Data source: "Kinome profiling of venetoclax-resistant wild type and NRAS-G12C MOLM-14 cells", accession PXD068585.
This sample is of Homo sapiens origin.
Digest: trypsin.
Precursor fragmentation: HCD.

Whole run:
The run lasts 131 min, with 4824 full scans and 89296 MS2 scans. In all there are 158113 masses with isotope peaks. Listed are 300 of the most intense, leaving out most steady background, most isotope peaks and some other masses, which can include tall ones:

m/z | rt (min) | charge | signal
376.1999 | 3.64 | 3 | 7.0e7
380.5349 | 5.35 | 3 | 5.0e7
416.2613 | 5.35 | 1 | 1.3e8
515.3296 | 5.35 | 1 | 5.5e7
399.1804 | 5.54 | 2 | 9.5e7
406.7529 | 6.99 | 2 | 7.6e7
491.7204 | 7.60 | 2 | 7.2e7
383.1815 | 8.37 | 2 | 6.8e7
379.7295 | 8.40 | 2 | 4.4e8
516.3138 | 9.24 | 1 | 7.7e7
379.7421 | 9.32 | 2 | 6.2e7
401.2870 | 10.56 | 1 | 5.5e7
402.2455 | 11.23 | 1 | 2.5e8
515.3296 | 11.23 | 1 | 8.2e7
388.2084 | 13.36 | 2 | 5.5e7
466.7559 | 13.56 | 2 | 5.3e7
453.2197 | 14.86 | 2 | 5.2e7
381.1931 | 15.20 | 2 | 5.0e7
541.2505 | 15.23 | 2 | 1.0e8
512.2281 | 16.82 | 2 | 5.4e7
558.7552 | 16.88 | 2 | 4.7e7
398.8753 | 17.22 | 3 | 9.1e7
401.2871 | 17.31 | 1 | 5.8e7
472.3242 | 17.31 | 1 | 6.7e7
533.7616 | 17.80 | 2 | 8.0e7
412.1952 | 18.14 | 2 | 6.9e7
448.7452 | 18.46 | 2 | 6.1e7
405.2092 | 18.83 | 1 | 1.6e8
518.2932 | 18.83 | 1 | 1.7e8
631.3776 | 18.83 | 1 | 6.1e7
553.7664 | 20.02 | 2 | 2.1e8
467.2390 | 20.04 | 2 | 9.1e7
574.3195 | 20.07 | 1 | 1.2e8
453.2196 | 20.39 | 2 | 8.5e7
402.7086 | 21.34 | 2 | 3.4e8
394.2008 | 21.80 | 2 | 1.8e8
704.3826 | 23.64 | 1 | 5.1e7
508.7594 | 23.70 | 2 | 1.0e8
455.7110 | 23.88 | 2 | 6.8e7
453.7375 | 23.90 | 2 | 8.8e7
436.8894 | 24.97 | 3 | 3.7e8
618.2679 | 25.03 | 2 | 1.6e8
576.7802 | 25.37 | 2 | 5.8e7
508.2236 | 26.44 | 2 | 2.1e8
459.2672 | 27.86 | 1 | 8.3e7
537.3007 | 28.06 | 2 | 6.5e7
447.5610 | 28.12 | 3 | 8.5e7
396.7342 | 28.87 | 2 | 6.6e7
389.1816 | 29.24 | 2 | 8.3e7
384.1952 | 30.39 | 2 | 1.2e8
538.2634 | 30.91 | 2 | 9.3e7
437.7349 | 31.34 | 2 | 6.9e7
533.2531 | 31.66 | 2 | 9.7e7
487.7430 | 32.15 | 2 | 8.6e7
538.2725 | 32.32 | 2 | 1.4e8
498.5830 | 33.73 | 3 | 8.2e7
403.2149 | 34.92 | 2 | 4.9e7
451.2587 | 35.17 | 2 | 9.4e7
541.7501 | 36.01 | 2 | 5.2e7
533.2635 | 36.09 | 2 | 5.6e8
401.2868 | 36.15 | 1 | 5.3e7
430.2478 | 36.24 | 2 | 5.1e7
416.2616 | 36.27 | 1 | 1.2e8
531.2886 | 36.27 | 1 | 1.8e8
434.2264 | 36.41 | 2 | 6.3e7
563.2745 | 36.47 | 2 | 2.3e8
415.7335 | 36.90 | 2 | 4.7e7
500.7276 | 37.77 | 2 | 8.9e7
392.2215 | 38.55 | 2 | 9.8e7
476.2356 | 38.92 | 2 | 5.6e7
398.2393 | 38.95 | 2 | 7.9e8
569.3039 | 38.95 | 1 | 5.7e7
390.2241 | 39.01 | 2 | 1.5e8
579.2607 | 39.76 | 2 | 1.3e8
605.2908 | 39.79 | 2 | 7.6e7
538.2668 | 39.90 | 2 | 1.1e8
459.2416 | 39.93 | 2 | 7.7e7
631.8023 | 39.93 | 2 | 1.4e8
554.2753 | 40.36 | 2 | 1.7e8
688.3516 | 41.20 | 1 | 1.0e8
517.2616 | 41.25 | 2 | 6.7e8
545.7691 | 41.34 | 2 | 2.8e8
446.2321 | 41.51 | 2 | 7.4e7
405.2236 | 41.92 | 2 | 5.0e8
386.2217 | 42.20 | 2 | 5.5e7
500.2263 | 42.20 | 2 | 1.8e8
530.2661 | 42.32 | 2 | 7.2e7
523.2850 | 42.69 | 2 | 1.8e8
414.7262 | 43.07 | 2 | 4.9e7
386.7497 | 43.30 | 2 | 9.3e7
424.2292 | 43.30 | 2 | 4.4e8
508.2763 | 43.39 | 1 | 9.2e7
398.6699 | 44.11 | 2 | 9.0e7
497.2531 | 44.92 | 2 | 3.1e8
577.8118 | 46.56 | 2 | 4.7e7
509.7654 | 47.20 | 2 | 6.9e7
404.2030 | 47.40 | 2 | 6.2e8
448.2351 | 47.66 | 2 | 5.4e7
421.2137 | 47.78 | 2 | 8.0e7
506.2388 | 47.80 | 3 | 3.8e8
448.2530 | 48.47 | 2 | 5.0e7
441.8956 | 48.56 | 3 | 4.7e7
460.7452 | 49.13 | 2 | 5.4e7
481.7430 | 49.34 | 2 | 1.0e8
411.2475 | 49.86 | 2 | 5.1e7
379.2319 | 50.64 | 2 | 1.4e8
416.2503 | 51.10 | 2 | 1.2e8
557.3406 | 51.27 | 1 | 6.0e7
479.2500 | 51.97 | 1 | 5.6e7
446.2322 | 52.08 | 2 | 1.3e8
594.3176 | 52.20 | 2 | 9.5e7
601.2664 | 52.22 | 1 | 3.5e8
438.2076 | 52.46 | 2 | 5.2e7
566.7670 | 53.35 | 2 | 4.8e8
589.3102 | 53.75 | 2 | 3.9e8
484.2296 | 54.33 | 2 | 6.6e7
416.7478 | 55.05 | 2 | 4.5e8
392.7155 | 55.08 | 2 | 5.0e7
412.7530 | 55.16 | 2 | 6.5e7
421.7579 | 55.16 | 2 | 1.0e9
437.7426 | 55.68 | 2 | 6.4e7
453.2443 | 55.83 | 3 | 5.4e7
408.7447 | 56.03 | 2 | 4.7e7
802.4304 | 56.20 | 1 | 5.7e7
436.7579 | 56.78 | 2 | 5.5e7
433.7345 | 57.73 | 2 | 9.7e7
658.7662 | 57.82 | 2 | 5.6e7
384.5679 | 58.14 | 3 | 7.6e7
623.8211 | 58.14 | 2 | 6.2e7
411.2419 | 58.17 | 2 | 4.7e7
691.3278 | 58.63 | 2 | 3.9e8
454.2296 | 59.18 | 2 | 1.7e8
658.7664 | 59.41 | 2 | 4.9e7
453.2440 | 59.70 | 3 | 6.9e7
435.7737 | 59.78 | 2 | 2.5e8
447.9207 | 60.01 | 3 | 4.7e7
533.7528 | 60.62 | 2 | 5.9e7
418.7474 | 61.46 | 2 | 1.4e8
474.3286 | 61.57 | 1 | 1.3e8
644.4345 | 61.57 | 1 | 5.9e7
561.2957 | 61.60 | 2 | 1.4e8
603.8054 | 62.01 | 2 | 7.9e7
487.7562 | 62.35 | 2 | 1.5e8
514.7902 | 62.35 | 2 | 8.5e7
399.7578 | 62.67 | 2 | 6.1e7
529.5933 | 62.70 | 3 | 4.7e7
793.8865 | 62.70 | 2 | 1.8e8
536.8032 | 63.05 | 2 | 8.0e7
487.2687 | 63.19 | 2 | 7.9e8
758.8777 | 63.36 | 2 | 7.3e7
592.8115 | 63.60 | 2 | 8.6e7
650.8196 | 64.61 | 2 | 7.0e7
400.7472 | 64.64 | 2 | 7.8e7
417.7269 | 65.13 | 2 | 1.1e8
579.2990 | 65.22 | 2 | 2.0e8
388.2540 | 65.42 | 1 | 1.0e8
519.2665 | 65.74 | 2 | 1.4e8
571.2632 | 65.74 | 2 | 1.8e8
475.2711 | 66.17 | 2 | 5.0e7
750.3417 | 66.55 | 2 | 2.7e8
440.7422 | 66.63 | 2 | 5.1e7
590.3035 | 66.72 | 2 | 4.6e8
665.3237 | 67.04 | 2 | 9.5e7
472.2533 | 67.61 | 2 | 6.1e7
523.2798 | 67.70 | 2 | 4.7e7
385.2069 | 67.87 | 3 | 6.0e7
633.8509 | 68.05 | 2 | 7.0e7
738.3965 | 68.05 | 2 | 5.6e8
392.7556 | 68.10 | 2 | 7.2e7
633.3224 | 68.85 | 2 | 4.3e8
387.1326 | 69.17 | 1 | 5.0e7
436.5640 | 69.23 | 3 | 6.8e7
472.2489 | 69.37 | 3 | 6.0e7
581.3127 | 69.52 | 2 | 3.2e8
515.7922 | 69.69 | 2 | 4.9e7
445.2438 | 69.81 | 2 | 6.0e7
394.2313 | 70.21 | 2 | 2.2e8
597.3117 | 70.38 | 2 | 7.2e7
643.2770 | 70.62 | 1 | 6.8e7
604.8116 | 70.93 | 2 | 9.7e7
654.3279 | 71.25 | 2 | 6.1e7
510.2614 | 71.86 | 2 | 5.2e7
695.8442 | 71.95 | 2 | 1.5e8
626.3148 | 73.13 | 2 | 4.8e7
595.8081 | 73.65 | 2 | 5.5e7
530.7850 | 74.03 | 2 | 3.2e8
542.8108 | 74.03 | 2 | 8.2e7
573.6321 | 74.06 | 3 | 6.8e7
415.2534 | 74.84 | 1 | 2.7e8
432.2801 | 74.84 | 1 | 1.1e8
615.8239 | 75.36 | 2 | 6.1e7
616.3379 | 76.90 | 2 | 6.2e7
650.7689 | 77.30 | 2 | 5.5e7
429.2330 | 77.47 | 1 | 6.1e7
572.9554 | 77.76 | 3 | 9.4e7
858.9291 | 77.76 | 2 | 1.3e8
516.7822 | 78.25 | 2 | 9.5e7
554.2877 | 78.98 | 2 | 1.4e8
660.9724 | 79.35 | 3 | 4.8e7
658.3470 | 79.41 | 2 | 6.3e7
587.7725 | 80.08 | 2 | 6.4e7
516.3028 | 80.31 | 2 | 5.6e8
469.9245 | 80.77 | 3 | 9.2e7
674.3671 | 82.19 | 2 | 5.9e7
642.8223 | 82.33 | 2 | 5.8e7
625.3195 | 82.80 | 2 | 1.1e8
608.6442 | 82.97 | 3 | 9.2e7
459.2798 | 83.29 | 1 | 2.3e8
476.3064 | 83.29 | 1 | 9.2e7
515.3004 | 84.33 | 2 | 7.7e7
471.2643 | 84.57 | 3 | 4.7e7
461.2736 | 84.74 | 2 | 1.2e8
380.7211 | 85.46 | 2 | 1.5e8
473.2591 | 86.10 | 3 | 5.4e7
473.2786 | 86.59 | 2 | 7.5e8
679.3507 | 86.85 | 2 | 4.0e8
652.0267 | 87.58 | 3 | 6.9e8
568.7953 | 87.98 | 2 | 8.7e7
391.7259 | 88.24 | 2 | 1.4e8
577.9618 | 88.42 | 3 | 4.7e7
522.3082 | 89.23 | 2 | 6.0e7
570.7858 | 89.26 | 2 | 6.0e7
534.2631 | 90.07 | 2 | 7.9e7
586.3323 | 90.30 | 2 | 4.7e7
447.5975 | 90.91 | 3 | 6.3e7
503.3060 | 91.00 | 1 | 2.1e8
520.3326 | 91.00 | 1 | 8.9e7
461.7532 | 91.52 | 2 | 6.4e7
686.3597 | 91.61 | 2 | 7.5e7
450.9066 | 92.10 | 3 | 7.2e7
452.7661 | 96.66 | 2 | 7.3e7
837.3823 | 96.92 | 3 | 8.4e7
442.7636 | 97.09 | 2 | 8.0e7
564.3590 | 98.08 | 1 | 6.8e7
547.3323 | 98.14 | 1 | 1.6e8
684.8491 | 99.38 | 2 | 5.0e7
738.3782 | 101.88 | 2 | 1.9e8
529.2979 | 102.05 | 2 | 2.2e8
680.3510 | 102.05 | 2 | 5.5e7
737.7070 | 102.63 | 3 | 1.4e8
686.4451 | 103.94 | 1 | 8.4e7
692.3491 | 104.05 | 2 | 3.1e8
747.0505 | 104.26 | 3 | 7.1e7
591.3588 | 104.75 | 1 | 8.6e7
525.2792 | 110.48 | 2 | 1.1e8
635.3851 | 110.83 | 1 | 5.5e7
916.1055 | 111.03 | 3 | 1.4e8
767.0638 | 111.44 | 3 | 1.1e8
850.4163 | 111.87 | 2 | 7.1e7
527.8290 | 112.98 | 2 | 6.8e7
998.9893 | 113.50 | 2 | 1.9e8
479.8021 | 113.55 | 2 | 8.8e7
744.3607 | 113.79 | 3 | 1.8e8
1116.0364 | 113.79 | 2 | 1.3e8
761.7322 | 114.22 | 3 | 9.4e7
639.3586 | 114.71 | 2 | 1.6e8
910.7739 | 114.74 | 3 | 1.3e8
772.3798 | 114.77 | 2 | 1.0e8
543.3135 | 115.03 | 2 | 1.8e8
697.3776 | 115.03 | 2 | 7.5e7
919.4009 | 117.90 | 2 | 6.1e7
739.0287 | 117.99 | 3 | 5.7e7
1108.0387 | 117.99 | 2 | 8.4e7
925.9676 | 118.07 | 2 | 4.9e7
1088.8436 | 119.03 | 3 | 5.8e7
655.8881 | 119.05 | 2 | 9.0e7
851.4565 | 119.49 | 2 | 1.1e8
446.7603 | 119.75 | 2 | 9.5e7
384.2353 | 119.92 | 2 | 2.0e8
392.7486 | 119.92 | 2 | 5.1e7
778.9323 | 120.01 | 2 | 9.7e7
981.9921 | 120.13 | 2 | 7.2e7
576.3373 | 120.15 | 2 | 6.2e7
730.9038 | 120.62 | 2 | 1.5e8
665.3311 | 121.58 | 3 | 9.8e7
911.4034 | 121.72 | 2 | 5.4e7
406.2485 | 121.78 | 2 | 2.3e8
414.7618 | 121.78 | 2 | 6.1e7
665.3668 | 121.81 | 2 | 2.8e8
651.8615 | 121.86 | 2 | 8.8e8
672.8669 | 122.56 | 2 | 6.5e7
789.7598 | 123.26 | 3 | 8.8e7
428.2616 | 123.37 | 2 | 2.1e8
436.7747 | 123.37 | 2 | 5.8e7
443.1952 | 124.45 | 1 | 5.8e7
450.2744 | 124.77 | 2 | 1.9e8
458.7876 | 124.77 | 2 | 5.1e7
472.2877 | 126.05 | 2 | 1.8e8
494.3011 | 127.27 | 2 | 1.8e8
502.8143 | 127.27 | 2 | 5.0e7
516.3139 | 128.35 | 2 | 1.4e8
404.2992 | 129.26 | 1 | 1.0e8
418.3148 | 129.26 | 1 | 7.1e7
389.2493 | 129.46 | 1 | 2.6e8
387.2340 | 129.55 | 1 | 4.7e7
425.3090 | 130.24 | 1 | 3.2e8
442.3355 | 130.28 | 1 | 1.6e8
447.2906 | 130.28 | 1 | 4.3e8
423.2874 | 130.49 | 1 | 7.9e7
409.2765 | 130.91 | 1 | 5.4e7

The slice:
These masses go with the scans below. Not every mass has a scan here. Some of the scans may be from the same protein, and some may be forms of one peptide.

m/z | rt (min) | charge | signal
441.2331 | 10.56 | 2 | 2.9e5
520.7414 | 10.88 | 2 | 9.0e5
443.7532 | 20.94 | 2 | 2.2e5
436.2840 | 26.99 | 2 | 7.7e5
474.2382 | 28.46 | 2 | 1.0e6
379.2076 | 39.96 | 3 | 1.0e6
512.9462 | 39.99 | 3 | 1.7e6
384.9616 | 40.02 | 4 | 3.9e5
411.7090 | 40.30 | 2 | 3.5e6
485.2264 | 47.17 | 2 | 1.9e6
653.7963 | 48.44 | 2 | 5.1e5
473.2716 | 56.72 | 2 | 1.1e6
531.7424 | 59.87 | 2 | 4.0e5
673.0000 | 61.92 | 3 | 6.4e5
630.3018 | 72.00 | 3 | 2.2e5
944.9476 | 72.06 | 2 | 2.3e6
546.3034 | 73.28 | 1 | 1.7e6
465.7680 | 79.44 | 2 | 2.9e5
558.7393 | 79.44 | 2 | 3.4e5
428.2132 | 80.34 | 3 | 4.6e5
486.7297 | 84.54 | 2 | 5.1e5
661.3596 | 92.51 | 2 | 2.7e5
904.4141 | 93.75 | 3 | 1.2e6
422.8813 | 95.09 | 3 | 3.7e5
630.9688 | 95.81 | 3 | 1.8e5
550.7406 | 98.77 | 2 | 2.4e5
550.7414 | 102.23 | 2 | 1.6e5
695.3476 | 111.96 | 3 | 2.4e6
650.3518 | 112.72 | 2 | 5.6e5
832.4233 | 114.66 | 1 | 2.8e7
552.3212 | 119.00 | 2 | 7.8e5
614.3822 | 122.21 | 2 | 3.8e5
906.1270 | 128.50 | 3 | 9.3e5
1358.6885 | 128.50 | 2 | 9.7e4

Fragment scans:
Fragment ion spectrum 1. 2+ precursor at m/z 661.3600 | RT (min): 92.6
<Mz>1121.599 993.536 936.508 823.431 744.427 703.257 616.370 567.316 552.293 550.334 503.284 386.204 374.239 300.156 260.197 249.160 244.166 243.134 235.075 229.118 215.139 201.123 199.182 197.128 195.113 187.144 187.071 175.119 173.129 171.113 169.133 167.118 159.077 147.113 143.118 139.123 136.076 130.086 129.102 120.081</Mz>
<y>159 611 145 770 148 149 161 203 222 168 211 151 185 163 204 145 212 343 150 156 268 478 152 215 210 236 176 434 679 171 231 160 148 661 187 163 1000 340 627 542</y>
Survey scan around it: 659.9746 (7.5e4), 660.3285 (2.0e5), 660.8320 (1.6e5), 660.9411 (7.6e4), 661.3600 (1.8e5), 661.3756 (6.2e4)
Marked peaks: y1 +R = 175.119 | y4 +VYL = 550.334 | y7 +GTD = 823.431 | y8 +I = 936.508 | y9 +G = 993.536 | y10 +Q = 1121.599 | b2 +SL = 201.123 | b4 +QG = 386.204 | y10-H2O++ = 552.293 | a2 = 173.129 | internal GI-CO = 143.118 | internal GT = 159.077 | internal GI = 171.113 | imm. Y = 136.076
Best match: SLQGIGTDVYLR (0.99)
Protein: Branched-chain alpha-ketoacid dehydrogenase kinase (BCKDK, O14874)

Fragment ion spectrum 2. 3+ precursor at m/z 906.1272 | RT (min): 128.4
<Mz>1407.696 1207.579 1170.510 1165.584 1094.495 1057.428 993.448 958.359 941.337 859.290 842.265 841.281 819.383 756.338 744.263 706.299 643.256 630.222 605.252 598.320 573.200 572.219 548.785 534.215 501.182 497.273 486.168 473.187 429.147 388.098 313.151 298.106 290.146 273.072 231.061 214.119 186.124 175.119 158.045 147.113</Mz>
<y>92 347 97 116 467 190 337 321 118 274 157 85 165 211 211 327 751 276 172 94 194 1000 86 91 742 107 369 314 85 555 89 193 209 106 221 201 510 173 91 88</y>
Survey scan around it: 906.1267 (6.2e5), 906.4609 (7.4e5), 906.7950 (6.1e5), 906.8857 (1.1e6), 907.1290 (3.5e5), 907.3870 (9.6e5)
Marked peaks: y1 +R = 175.119 | y2 +D = 290.146 | y4 +ED = 534.215 | y5 +A = 605.252 | y6 +T = 706.299 | y7 +L = 819.383 | y9 +SS = 993.448 | y10 +T = 1094.495 | y11 +L = 1207.579 | y13 +SI = 1407.696 | b2 +NV = 214.119 | a2 = 186.124 | internal PNT = 313.151 | internal PNTAL = 497.273 | internal PNTALT = 598.320
Best match: NVPNTALTALENASILTSSLTAEDDR (0.90)
Protein: Serine/threonine-protein kinase Nek3 (NEK3, P51956)

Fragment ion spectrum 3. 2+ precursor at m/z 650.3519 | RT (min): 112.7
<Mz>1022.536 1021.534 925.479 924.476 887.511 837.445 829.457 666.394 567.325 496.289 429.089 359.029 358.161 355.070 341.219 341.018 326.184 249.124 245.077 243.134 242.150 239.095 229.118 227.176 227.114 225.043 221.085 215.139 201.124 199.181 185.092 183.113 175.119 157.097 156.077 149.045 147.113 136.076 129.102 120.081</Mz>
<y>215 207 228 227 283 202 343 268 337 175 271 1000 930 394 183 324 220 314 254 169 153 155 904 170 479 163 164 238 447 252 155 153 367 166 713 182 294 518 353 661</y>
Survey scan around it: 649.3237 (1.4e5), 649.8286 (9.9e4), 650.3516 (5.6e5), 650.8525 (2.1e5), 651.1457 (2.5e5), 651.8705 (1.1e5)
Marked peaks: y1 +H = 156.077 | y2 +A = 227.114 | y3 +V = 326.184 | y5 +GL = 496.289 | y6 +A = 567.325 | y7 +V = 666.394 | y8 +Y = 829.457 | b2 +LD = 229.118 | b3 +E = 358.161 | a2 = 201.124 | internal EI-CO = 215.139 | internal AGL = 242.150 | internal EI = 243.134 | internal DE = 245.077 | internal VAGL = 341.219 | imm. Y = 136.076
Best match: LDEIYVAGLVAH (0.99)
Protein: Heterogeneous nuclear ribonucleoprotein Q (SYNCRIP, O60506)

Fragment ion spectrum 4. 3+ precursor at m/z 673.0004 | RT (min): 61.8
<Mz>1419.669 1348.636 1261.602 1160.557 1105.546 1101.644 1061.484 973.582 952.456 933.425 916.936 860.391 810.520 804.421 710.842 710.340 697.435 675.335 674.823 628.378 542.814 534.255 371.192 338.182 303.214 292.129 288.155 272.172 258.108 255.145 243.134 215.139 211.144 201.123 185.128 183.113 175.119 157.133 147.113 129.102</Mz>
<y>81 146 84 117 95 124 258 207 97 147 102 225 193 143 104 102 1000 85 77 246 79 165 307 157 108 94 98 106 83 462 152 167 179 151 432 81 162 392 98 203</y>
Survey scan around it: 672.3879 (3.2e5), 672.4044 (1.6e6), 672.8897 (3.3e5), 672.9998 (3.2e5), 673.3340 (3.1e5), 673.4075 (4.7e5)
Marked peaks: y1 +K = 147.113 | y2 +R = 303.214 | y5 +EQD = 675.335 | y7 +EE = 933.425 | y8 +Q = 1061.484 | y9 +V = 1160.557 | y10 +T = 1261.602 | y11 +S = 1348.636 | y11++ = 674.823 | y12 +A = 1419.669 | y12++ = 710.340 | y15++ +GNE = 860.391 | y16++ +L = 916.936 | y17++ +A = 952.456 | b2 +IA = 185.128 | y1-H2O = 129.102 | a2 = 157.133 | internal STV = 288.155 | y12++ 13C = 710.842
Best match: IALGNEASTVQEEEQDRK (0.99)
Protein: Serine/threonine-protein kinase Nek3 (NEK3, P51956)
Probably mixed in: LEQYIPSRPLK (2+, m/z 672.39): b2 = 243.134 | b3 = 371.192 | b4 = 534.255 | y6 = 697.435 | y7 = 810.520 | y8 = 973.582 | y9 = 1101.644

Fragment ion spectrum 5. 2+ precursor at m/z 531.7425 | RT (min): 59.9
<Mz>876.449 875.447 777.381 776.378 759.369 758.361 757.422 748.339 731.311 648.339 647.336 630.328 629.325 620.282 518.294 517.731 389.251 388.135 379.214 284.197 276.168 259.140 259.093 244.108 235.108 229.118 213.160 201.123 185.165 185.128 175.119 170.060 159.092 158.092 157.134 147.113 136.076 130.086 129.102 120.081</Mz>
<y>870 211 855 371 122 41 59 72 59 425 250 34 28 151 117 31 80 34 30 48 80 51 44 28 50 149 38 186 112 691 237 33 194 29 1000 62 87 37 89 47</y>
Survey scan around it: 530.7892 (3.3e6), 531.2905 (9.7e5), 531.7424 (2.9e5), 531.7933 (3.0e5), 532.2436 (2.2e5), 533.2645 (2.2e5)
Marked peaks: y1 +R = 175.119 | y5 = 620.282 | y6 +Q = 748.339 | y1-NH3 = 158.092 | y6-NH3 = 731.311 | imm. W = 159.092
Best match: AGWQGLC[Carbamidomethyl]DR (0.90)
Protein: Serine/threonine-protein kinase Nek3 (NEK3, P51956)

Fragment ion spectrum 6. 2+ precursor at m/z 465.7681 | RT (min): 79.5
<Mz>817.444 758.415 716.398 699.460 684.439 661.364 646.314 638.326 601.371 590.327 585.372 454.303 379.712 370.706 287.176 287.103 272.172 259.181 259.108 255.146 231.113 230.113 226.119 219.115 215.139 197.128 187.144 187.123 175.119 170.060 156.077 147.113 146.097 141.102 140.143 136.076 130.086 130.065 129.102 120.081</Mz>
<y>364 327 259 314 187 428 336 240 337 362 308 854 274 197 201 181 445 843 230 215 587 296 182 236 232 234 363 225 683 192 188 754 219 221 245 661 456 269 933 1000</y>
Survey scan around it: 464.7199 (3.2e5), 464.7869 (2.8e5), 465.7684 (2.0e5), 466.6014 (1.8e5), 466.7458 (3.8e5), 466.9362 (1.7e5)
Marked peaks: y1 +K = 147.113 | y4 +PPI = 454.303 | y5 +F = 601.371 | y6 +D = 716.398 | y7 +T = 817.444 | b2 +LT = 215.139 | y1-H2O = 129.102 | y1-NH3 = 130.086 | b2-H2O = 197.128 | a2 = 187.144 | imm. F = 120.081
Best match: LTDFPPIK (0.99)
Protein: Branched-chain alpha-ketoacid dehydrogenase kinase (BCKDK, O14874)

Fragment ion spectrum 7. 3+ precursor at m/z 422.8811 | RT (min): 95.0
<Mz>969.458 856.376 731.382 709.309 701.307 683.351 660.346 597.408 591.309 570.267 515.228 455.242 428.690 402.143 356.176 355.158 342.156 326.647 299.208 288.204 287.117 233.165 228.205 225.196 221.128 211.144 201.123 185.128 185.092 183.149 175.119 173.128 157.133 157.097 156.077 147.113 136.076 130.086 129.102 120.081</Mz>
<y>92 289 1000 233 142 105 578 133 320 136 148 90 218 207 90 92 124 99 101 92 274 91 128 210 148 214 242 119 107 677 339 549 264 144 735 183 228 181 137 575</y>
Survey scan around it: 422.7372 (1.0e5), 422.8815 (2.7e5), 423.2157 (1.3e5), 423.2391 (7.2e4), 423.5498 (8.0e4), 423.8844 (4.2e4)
Marked peaks: y1 +H = 156.077 | y2 +M = 287.117 | y3 +D = 402.143 | y4 +L = 515.228 | y5++ +H = 326.647 | y6 +G = 709.309 | y6++ = 355.158 | y7 +F = 856.376 | y7++ = 428.690 | y8 +L = 969.458 | y9+++ +P = 356.176 | b2 +IS = 201.123 | a2 = 173.128 | internal FGH = 342.156 | internal LFGH = 455.242 | imm. F = 120.081
Best match: ISPLFGHLDMH (0.99)
Protein: Branched-chain alpha-ketoacid dehydrogenase kinase (BCKDK, O14874)

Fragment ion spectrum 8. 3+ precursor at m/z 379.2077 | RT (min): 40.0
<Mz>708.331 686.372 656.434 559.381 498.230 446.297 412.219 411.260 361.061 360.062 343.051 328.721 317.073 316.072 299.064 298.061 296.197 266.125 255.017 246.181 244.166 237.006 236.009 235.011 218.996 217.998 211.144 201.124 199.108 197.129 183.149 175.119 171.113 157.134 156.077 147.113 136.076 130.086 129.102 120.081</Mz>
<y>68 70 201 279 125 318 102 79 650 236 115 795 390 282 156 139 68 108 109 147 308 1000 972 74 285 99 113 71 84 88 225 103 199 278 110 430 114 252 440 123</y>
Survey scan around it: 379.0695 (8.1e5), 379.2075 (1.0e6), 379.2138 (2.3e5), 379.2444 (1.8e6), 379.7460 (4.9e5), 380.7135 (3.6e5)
Marked peaks: y1 +K = 147.113 | y2 +P = 244.166 | y6 = 686.372 | y7++ +H = 412.219 | y1-H2O = 129.102 | y1-NH3 = 130.086 | a2 = 157.134
Best match: ALGAHLEAEPK (0.90)
Protein: Gamma-taxilin (TXLNG, Q9NUQ3)

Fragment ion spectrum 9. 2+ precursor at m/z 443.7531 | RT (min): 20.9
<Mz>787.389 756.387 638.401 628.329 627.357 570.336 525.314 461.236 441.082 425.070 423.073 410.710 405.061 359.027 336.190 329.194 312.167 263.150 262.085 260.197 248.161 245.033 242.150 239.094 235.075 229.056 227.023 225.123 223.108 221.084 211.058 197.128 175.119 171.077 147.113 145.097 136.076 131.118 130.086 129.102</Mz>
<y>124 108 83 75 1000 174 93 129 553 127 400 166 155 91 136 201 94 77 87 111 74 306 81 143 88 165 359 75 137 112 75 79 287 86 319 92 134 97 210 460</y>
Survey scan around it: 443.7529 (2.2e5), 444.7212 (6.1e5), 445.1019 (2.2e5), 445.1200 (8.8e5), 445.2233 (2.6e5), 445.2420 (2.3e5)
Marked peaks: y1 +K = 147.113 | b2 +LQ = 242.150 | y1-H2O = 129.102 | y1-NH3 = 130.086 | y5-H2O = 627.357 | y5-NH3 = 628.329 | y6-NH3 = 756.387 | b2-NH3 = 225.123
Best match: LQQIQEK (0.50); IQQLQEK (0.20)
Protein: Myb-binding protein 1A (MYBBP1A, Q9BQG0) (or a close relative), if the peptide is right

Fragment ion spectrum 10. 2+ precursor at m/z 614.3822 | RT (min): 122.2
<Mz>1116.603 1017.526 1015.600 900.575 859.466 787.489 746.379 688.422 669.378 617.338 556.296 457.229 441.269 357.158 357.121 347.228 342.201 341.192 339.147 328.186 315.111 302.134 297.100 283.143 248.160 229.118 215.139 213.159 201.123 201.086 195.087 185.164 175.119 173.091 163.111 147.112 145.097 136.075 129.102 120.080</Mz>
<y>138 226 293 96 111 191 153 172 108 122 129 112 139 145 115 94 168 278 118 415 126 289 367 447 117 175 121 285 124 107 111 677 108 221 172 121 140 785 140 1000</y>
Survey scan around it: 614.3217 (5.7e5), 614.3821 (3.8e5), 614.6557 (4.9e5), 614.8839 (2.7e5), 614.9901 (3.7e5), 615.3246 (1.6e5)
Marked peaks: y1 +K = 147.112 | y2 +T = 248.160 | y3 +V = 347.228 | y6 +EVL = 688.422 | y7 +V = 787.489 | y8 +L = 900.575 | y9 +D = 1015.600 | b2 +VL = 213.159 | b3 +D = 328.186 | b4 +L = 441.269 | b6 +VE = 669.378 | y1-H2O = 129.102 | a2 = 185.164 | internal LDL = 342.201 | internal DLVE = 457.229
Best match: VLDLVEVLVTK (0.99)
Protein: Myb-binding protein 1A (MYBBP1A, Q9BQG0)
Probably mixed in: FYTAEIVSALEYLHGK (3+, m/z 614.32): y3 = 341.192 | y5 = 617.338 | y6 = 746.379 | y7 = 859.466 | y10 = 1116.603

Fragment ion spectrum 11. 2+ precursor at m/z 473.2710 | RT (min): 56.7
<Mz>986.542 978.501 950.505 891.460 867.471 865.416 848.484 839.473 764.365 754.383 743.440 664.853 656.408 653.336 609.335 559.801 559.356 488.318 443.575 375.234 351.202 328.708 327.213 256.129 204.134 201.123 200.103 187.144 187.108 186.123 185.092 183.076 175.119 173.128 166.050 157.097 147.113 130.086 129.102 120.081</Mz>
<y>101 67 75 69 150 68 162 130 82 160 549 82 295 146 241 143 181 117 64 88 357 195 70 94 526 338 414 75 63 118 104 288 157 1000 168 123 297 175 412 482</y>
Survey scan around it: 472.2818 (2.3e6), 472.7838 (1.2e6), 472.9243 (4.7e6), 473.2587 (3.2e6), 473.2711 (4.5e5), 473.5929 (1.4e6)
Marked peaks: y1 +R = 175.119 | y3 +LS = 375.234 | y4 +L = 488.318 | y8 = 848.484 | b2 +PS = 185.092 | b3 +A = 256.129 | y7-H2O = 743.440 | a2 = 157.097
Best match: PSATTLLSR (0.99)
Protein: Serine/threonine-protein kinase Nek3 (NEK3, P51956)

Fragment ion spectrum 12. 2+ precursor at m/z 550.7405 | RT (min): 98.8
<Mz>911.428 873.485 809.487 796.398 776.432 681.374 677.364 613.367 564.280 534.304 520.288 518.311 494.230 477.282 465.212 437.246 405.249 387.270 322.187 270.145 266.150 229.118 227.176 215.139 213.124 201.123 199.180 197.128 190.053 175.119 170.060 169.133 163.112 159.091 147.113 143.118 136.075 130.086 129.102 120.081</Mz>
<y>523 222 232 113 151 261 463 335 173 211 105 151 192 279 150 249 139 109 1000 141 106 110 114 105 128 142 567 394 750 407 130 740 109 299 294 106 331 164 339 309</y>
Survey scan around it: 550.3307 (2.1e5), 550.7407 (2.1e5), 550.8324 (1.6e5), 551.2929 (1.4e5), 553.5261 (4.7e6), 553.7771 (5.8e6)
Marked peaks: y1 +R = 175.119 | y3 +VL = 387.270 | y4 +M = 518.311 | y5 +Y = 681.374 | y6 +D = 796.398 | y7 +D = 911.428 | b1 +[Acetyl]-M[Oxidation] = 190.053 | imm. Y = 136.075
Best match: [Acetyl]-M[Oxidation]DDYMVLR (0.99)
Protein: Serine/threonine-protein kinase Nek3 (NEK3, P51956)
Probably mixed in: LIPVLVNGM[Oxidation]K (2+, m/z 550.33): y1 = 147.113 | b2 = 227.176 | y4 = 465.212 | y5 = 564.280 | y6 = 677.364 | y7 = 776.432 | y8 = 873.485

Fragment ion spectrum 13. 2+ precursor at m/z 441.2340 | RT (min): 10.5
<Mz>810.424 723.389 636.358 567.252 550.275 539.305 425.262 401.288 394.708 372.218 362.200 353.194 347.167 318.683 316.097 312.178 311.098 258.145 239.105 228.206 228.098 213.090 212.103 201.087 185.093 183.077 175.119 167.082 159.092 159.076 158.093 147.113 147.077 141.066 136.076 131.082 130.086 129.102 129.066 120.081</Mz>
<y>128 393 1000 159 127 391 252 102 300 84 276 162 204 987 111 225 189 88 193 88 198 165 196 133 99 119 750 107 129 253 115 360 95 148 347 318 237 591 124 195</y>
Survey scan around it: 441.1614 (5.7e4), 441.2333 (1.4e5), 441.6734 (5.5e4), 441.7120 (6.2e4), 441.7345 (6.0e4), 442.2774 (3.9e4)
Marked peaks: y1 +R = 175.119 | y2 +H = 312.178 | y3 +L = 425.262 | y4 +N = 539.305 | y5 +P = 636.358 | y5++ = 318.683 | y6 +S = 723.389 | y6++ = 362.200 | y7 +S = 810.424 | b2 +AS = 159.076 | y1-NH3 = 158.093 | y6-H2O++ = 353.194 | b2-H2O = 141.066 | b3-H2O = 228.098 | a2 = 131.082 | internal SP-H2O = 167.082 | internal SP = 185.093 | internal PN = 212.103
Best match: ASSPNLHR (0.99)
Protein: Serine/threonine-protein kinase Nek3 (NEK3, P51956)

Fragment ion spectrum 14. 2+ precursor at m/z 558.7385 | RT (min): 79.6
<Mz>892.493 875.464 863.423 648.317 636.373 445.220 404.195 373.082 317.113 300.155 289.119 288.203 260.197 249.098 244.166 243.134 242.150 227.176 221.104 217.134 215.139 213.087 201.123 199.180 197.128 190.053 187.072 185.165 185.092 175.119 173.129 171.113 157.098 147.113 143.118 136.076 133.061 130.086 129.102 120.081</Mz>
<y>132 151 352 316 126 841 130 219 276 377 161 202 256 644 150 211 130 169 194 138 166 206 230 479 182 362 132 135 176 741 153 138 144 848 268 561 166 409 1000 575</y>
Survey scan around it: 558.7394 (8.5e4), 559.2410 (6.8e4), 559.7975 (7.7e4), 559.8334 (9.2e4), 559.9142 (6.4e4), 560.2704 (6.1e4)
Marked peaks: y1 +R = 175.119 | y2 +L = 288.203 | b1 +[Acetyl]-M[Oxidation] = 190.053 | y7-CH4SO = 863.423 | imm. Y = 136.076
Best match: [Acetyl]-M[Oxidation]DDYM[Oxidation]VLR (0.90)
Protein: Serine/threonine-protein kinase Nek3 (NEK3, P51956)

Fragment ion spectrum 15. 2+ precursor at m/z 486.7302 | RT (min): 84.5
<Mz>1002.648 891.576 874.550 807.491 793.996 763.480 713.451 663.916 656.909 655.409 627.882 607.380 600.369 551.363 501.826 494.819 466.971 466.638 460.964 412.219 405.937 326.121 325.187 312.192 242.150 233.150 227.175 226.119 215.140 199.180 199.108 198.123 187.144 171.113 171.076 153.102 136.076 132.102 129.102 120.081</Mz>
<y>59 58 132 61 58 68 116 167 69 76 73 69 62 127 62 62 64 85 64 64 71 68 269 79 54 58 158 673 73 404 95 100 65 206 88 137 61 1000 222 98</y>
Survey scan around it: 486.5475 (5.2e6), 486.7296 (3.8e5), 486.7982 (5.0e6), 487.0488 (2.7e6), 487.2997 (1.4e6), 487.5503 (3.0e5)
Marked peaks: no assignments
Best match: unassigned

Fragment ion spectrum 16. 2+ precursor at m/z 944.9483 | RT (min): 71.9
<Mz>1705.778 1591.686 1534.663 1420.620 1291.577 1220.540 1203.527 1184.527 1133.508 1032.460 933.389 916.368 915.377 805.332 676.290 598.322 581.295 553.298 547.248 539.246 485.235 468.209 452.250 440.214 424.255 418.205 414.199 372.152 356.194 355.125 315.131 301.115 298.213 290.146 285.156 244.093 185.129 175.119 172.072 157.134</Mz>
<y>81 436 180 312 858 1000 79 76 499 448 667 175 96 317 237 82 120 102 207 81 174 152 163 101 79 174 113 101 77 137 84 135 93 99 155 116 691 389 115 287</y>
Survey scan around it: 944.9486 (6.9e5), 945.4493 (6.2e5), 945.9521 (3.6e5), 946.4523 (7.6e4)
Against scan 4, the neutral mass is about 128.10 Da lighter. The peaks in common include scan 4's b2. Moved by the same mass: that scan's y2 to 175.119 (y1 here), y5 to 547.248 (y4 here), y7 to 805.332 (y6 here), y8 to 933.389 (y7 here), y9 to 1032.460 (y8 here).
Marked peaks: y1 +R = 175.119 | y2 +D = 290.146 | y3 +Q = 418.205 | y4 +E = 547.248 | y5 +E = 676.290 | y6 +E = 805.332 | y7 +Q = 933.389 | y8 +V = 1032.460 | y9 +T = 1133.508 | y10 +S = 1220.540 | y11 +A = 1291.577 | y12 +E = 1420.620 | y13 +N = 1534.663 | y14 +G = 1591.686 | b2 +IA = 185.129 | b3 +L = 298.213 | b6 +GNE = 598.322 | y7-H2O = 915.377 | y7-NH3 = 916.368 | b5-NH3 = 452.250 | b6-NH3 = 581.295 | a2 = 157.134 | internal GN = 172.072 | internal NE = 244.093 | internal LGN = 285.156 | internal GNE = 301.115 | internal NEA = 315.131 | internal ALGN = 356.194 | internal GNEA = 372.152 | internal LGNE = 414.199
Best match: IALGNEASTVQEEEQDR (0.99)
Protein: Serine/threonine-protein kinase Nek3 (NEK3, P51956)

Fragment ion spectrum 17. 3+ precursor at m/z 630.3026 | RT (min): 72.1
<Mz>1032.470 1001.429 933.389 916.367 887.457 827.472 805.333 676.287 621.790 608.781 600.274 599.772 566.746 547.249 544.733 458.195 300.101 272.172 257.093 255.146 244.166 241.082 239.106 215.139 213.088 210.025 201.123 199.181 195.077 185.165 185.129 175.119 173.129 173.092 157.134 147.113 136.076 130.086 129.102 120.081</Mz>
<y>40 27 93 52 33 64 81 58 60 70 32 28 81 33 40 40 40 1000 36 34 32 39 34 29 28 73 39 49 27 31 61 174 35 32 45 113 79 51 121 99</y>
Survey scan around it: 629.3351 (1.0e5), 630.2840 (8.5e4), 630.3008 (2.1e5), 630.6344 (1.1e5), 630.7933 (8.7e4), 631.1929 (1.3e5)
The same neutral mass as scan 16, at another charge and at about the same time. The peaks in common include scan 16's b2, y1, y4, y5, y6, y7 and y8.
Marked peaks: y1 +R = 175.119 | y4 +EQD = 547.249 | y5 +E = 676.287 | y6 +E = 805.333 | y7 +Q = 933.389 | y8 +V = 1032.470 | b2 +IA = 185.129 | y7-NH3 = 916.367 | y7-H2O++ = 458.195 | a2 = 157.134
Best match: IALGNEASTVQEEEQDR (0.90)
Protein: Serine/threonine-protein kinase Nek3 (NEK3, P51956)

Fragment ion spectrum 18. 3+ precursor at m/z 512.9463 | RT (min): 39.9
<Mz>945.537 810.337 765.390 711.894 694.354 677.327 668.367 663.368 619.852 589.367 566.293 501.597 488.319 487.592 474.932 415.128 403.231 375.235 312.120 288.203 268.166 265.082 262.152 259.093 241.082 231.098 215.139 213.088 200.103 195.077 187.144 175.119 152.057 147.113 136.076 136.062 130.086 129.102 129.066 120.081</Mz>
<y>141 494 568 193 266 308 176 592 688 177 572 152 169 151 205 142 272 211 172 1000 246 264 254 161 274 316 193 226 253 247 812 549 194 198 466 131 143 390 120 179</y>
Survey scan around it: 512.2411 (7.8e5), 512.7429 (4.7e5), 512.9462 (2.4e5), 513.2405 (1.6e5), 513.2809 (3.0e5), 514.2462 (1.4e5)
Relative to scan 11, this peptide measures about 591.29 Da heavier. The peaks in common include that scan's y1, y3 and y4.
Marked peaks: y1 +R = 175.119 | y2 +S = 262.152 | y3 +L = 375.235 | y4 +L = 488.319 | y5 +T = 589.367 | y9 = 945.537 | y11++ +HR = 619.852 | y12++ +S = 663.368 | y13++ +P = 711.894 | y13+++ = 474.932 | b2-NH3 = 195.077
Best match: NPSHRPSATTLLSR (0.99)
Protein: Serine/threonine-protein kinase Nek3 (NEK3, P51956)
Probably mixed in: EEAQYDLR (2+, m/z 512.24): b2 = 259.093 | y2 = 288.203 | y3 = 403.231 | y4 = 566.293 | y5 = 694.354 | y6 = 765.390

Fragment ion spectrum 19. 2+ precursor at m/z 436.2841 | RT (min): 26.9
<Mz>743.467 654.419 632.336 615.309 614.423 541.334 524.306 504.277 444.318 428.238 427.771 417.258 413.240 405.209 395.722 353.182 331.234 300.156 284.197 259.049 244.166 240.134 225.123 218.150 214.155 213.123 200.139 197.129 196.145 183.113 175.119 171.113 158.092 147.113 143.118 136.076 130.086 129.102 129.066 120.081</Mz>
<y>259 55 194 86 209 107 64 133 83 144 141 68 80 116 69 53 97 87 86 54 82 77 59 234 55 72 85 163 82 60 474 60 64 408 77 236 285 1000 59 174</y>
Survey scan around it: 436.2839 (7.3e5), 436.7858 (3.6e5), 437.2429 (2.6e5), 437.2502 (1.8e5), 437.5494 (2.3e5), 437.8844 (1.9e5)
Marked peaks: y1 +K = 147.113 | y2 +A = 218.150 | y3 +L = 331.234 | y4 +L = 444.318 | y6 +AV = 614.423 | y7 +E = 743.467 | b5 = 541.334 | b6 +L = 654.419 | y1-H2O = 129.102 | y1-NH3 = 130.086 | y2-H2O = 200.139 | b2-H2O = 240.134 | b5-NH3 = 524.306 | precursor-NH3++ = 427.771 | internal AVL = 284.197 | internal EAV = 300.156 | internal EAVL = 413.240
Best match: KEAVLLAK (0.99)
Protein: Serine/threonine-protein kinase Nek3 (NEK3, P51956)

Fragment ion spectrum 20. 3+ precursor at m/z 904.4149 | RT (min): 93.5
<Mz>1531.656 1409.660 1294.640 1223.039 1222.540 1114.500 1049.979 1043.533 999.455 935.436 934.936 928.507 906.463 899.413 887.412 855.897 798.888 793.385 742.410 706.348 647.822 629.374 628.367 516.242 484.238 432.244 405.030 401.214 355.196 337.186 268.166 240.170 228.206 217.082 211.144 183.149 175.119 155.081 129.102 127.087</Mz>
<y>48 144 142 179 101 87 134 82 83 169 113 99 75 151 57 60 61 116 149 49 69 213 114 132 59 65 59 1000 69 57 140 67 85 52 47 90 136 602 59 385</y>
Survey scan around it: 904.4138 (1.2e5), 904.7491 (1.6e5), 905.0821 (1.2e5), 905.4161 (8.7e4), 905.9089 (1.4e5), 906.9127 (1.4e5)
Marked peaks: y1 +R = 175.119 | y3 +PE = 401.214 | y4 +D = 516.242 | y6 +IL = 742.410 | y8 +SV = 928.507 | y9 +D = 1043.533 | y12 +GGH = 1294.640 | y12++ = 647.822 | y13 +D = 1409.660 | y16++ +DSV = 855.897 | y17++ +S = 899.413 | y18++ +A = 934.936 | y19++ +E = 999.455 | y20++ +T = 1049.979 | y21++ +E = 1114.500 | y23++ +SE = 1222.540 | b2 +GP = 155.081 | b3 +L = 268.166 | b4 +S = 355.196 | b5 +E = 484.238 | b16 = 1531.656 | b4-H2O = 337.186 | a2 = 127.087 | a3 = 240.170 | internal PL-CO = 183.149 | internal PL = 211.144 | internal SE = 217.082 | y18++ 13C = 935.436 | y23++ 13C = 1223.039
Best match: GPLSEETEASDSVDGGHDSVILDPER (0.99)
Protein: Serine/threonine-protein kinase Nek3 (NEK3, P51956)

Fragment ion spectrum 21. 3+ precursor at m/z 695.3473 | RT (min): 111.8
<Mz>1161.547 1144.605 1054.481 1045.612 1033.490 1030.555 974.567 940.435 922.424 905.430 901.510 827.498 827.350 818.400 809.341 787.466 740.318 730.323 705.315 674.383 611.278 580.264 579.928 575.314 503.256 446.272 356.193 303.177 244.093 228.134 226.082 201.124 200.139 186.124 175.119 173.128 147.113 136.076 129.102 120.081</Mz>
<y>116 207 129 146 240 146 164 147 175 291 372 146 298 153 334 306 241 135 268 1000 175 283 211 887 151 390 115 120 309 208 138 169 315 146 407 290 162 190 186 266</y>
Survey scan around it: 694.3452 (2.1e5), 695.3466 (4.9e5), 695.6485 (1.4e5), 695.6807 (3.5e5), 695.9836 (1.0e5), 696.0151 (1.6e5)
Marked peaks: y1 +R = 175.119 | y4 +SAL = 446.272 | y5 +E = 575.314 | y6 +V = 674.383 | y7 +L = 787.466 | y8 +N = 901.510 | y9 +E = 1030.555 | y10 +N = 1144.605 | b6 = 611.278 | b7 +E = 740.318 | b8 +S = 827.350 | b9 +I = 940.435 | b10 +N = 1054.481 | b8-H2O = 809.341 | b9-H2O = 922.424 | internal SI-CO = 173.128 | internal IN-CO = 200.139 | internal SI = 201.124 | internal NE-H2O = 226.082 | internal IN = 228.134 | internal NE = 244.093
Best match: GSHTDLESINENLVESALR (0.99)
Protein: Serine/threonine-protein kinase Nek3 (NEK3, P51956)

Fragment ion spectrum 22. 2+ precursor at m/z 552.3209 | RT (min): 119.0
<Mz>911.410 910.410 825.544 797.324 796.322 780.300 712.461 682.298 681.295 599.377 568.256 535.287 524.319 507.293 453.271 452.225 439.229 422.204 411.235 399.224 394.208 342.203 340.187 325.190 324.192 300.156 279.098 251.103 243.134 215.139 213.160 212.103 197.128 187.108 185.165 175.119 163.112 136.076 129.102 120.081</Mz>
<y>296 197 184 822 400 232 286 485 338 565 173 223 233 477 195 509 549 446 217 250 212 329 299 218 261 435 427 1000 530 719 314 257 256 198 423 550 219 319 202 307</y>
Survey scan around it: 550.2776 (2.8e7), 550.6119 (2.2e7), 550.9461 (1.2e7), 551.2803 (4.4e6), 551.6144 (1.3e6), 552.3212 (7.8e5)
Marked peaks: y5 = 599.377 | y6 +L = 712.461 | y7 +I = 825.544 | b2 +DY = 279.098 | y1-H2O = 129.102 | a2 = 251.103 | imm. Y = 136.076
Best match: DYILPELLK (0.70)
Protein: Branched-chain alpha-ketoacid dehydrogenase kinase (BCKDK, O14874), if the peptide is right

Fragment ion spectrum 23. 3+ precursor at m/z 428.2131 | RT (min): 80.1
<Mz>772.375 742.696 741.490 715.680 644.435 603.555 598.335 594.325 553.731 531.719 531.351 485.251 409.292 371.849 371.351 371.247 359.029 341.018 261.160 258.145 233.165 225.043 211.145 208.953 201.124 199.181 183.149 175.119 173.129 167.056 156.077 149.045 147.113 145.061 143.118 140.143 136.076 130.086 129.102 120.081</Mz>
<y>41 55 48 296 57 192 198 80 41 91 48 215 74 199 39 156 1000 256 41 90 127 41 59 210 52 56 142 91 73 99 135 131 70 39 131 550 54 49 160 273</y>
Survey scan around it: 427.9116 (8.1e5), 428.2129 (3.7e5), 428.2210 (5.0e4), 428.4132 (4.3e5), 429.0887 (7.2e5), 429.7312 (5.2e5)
Marked peaks: no assignments
Best match: no peptide assigned

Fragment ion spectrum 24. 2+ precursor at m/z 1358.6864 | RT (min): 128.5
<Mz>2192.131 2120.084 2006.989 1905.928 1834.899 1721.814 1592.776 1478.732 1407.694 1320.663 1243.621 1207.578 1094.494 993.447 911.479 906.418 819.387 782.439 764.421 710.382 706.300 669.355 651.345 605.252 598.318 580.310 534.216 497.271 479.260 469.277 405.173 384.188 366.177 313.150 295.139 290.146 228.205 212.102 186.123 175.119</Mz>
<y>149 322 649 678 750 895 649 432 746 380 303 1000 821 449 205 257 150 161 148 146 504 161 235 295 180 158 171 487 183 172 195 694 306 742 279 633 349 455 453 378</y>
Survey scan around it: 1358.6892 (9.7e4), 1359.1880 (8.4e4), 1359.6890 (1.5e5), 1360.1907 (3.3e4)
Same neutral mass as scan 2, in a different charge state and at about the same time. Recurring here: that scan's y4, y5, y6, y7, y9, y10, y11 and y13.
Marked peaks: y1 +R = 175.119 | y2 +D = 290.146 | y3 +D = 405.173 | y4 +E = 534.216 | y5 +A = 605.252 | y6 +T = 706.300 | y7 +L = 819.387 | y8 +S = 906.418 | y9 +S = 993.447 | y10 +T = 1094.494 | y11 +L = 1207.578 | y12 +I = 1320.663 | y13 +S = 1407.694 | y14 +A = 1478.732 | y15 +N = 1592.776 | y16 +E = 1721.814 | y17 +L = 1834.899 | y18 +A = 1905.928 | y19 +T = 2006.989 | y20 +L = 2120.084 | b7 = 710.382 | y24-NH3++ = 1243.621 | a2 = 186.123 | internal PN = 212.102 | internal PNT-H2O = 295.139 | internal PNT = 313.150 | internal PNTA = 384.188 | internal PNTAL = 497.271 | internal PNTALT = 598.318
Best match: NVPNTALTALENASILTSSLTAEDDR (0.99)
Protein: Serine/threonine-protein kinase Nek3 (NEK3, P51956)

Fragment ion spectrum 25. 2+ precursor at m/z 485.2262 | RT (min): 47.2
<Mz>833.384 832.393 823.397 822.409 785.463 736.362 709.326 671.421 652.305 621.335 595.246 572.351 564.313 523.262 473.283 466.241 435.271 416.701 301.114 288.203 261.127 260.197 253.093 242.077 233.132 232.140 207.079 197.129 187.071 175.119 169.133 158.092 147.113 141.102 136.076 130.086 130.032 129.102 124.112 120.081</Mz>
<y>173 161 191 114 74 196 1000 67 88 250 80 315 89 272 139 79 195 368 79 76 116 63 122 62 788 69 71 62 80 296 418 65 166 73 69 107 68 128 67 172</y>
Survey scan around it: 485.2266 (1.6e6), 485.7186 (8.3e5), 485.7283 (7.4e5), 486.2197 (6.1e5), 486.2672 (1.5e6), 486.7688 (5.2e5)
Marked peaks: y1 +R = 175.119 | y2 +G = 232.140 | y4 +SF = 466.241 | y5 +G = 523.262 | y6 +E = 652.305 | y7 +G = 709.326 | y8 +I = 822.409 | b2 +M[Oxidation]I = 261.127 | y1-NH3 = 158.092 | b2-CH4SO = 197.129 | a2 = 233.132 | internal GE = 187.071 | imm. F = 120.081
Best match: M[Oxidation]IGEGSFGR (0.99)
Protein: Serine/threonine-protein kinase Nek3 (NEK3, P51956) (or a close relative)

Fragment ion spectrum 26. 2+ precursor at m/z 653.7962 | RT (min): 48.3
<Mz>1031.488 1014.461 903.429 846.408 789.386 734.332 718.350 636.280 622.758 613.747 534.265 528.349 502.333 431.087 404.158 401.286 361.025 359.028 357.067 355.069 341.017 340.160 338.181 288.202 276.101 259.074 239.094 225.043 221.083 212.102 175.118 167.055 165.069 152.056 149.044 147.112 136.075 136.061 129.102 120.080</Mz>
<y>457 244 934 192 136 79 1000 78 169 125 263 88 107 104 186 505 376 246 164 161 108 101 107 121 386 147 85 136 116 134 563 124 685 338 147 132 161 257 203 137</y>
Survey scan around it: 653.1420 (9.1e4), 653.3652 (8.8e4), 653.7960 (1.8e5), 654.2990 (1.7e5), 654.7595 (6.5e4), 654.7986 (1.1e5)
Marked peaks: y1 +R = 175.118 | y4 +PFD = 534.265 | y6 +PS = 718.350 | y7 +A = 789.386 | y8 +G = 846.408 | y9 +G = 903.429 | y10 +Q = 1031.488 | b2 +M[Oxidation]Q = 276.101 | b3 +Q = 404.158 | y10-NH3 = 1014.461 | b2-CH4SO = 212.102 | b2-NH3 = 259.074 | b3-CH4SO = 340.160 | imm. F = 120.080
Best match: M[Oxidation]QQGGAPSPFDR (0.99)
Protein: ATP-dependent 6-phosphofructokinase, platelet type (PFKP, Q01813)

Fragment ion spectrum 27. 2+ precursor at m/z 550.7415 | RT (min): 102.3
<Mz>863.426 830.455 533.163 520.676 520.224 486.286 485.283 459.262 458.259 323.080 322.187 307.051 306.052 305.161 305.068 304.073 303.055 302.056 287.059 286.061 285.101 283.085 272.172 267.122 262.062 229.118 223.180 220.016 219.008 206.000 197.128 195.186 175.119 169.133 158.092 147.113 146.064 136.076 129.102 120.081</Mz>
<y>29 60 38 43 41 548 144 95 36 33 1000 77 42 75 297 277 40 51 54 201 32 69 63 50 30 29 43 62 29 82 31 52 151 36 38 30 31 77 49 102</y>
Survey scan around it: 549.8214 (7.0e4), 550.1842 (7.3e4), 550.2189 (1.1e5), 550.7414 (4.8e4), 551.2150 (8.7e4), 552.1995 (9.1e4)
Marked peaks: y1 +R = 175.119 | y1-NH3 = 158.092 | y7-CH4SO = 863.426 | a1 = 146.064 | imm. Y = 136.076
Best match: [Acetyl]-MDDYM[Oxidation]VLR (0.50); [Acetyl]-M[Oxidation]DDYMVLR (0.10)
Protein: Serine/threonine-protein kinase Nek3 (NEK3, P51956), if the peptide is right

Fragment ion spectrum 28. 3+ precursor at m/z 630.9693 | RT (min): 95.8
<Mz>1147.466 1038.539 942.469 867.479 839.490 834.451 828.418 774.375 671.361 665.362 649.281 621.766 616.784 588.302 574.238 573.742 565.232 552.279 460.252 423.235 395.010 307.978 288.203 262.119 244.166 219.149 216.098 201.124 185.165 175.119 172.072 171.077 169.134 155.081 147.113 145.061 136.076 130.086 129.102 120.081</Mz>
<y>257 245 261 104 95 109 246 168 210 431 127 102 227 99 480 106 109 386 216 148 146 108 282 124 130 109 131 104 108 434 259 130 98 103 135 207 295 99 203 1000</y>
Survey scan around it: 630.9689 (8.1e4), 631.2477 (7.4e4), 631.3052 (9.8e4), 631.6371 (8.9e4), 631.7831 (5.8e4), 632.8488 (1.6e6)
Marked peaks: y1 +R = 175.119 | y4 +PTS = 460.252 | y8 = 834.451 | y10 +GF = 1038.539 | y11++ +H = 588.302 | y15++ = 774.375 | b2 +SG = 145.061 | b3 +A = 216.098 | internal GFG = 262.119 | imm. F = 120.081
Best match: SGAQSGPMHGFGFGLPTSR (0.90)
Protein: Branched-chain alpha-ketoacid dehydrogenase kinase (BCKDK, O14874)

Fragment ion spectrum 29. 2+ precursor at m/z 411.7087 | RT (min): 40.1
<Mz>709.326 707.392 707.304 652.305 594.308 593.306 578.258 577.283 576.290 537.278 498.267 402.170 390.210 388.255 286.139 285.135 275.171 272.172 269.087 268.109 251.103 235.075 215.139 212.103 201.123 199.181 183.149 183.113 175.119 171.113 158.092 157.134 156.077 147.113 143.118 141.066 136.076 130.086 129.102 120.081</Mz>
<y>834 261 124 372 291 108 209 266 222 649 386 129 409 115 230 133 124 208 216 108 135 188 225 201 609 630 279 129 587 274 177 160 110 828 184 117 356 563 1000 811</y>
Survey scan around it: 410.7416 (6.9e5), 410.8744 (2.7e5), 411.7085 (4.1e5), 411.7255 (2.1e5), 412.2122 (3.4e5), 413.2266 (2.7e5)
Marked peaks: y1 +R = 175.119 | y4 +GSA = 390.210 | y5 +F = 537.278 | y6 +D = 652.305 | y7 +G = 709.326 | b2 +LG = 171.113 | b3 +D = 286.139 | y1-NH3 = 158.092 | a2 = 143.118 | imm. F = 120.081
Best match: LGDFGSAR (0.99)
Protein: Serine/threonine-protein kinase Nek3 (NEK3, P51956)

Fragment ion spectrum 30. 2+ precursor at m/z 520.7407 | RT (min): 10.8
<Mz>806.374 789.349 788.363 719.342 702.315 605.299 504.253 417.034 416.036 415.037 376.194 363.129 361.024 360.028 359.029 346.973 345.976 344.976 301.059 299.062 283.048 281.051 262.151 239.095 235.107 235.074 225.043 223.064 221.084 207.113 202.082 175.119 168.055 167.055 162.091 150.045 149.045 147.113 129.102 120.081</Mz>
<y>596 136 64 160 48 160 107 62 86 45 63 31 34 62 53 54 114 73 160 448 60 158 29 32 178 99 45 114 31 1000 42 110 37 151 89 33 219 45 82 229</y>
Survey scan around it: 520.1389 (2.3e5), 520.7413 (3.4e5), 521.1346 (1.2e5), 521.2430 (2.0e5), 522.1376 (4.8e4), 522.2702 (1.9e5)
Marked peaks: y1 +R = 175.119 | y2 +S = 262.151 | y3 +N = 376.194 | y4 +Q = 504.253 | y5 +T = 605.299 | y6 +N = 719.342 | y7 +S = 806.374 | b2 +SF = 235.107 | y6-NH3 = 702.315 | y7-H2O = 788.363 | y7-NH3 = 789.349 | a2 = 207.113 | internal SN = 202.082 | imm. F = 120.081
Best match: SFSNTQNSR (0.99)
Protein: Serine/threonine-protein kinase Nek3 (NEK3, P51956)

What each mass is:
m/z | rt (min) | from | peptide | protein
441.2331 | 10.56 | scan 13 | ASSPNLHR | NEK3
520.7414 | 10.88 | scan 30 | SFSNTQNSR | NEK3
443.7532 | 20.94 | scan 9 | LQQIQEK (uncertain) | MYBBP1A (or a close relative), if the peptide is right
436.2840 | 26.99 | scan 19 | KEAVLLAK | NEK3
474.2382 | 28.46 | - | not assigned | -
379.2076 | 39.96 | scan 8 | ALGAHLEAEPK | TXLNG
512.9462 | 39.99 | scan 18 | NPSHRPSATTLLSR | NEK3
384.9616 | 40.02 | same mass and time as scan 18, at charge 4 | NPSHRPSATTLLSR | NEK3
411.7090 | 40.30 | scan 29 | LGDFGSAR | NEK3
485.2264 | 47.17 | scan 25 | M[Oxidation]IGEGSFGR | NEK3 (or a close relative)
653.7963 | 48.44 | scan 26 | M[Oxidation]QQGGAPSPFDR | PFKP
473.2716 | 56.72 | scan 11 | PSATTLLSR | NEK3
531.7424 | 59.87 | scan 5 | AGWQGLC[Carbamidomethyl]DR | NEK3
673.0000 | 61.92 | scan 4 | IALGNEASTVQEEEQDRK | NEK3
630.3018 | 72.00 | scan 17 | IALGNEASTVQEEEQDR | NEK3
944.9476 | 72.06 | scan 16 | IALGNEASTVQEEEQDR | NEK3
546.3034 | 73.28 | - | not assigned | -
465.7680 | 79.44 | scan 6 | LTDFPPIK | BCKDK
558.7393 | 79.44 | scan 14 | [Acetyl]-M[Oxidation]DDYM[Oxidation]VLR | NEK3
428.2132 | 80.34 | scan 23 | not assigned | -
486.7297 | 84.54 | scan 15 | not assigned | -
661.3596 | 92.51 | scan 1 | SLQGIGTDVYLR | BCKDK
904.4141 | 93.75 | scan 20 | GPLSEETEASDSVDGGHDSVILDPER | NEK3
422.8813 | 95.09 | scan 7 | ISPLFGHLDMH | BCKDK
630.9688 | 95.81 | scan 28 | SGAQSGPMHGFGFGLPTSR | BCKDK
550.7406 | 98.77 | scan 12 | [Acetyl]-M[Oxidation]DDYMVLR | NEK3
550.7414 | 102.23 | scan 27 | [Acetyl]-MDDYM[Oxidation]VLR (uncertain) | NEK3, if the peptide is right
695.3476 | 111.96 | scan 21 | GSHTDLESINENLVESALR | NEK3
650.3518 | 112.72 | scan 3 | LDEIYVAGLVAH | SYNCRIP
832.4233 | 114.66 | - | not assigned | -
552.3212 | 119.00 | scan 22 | DYILPELLK (uncertain) | BCKDK, if the peptide is right
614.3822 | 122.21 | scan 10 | VLDLVEVLVTK | MYBBP1A
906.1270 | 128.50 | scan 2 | NVPNTALTALENASILTSSLTAEDDR | NEK3
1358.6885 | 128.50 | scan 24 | NVPNTALTALENASILTSSLTAEDDR | NEK3

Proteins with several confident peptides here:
- Scans 1, 6, 7 and 28: 4 peptides of Branched-chain alpha-ketoacid dehydrogenase kinase (BCKDK, O14874). These scans cover residues 136-143, 345-374 and 388-399 of its 412 residues. Scan 22 may belong here too.
- Scans 2, 4, 5, 11, 12, 13, 14, 16, 17, 18, 19, 20, 21, 24, 25, 29 and 30: 14 peptides of Serine/threonine-protein kinase Nek3 (NEK3, P51956). These scans cover residues 1-17, 40-56, 143-150, 241-254, 300-336, 353-360, 366-391, 444-469 and 498-506 of its 506 residues. 1 of the peptides could also come from a close relative. Scan 27 may belong here too.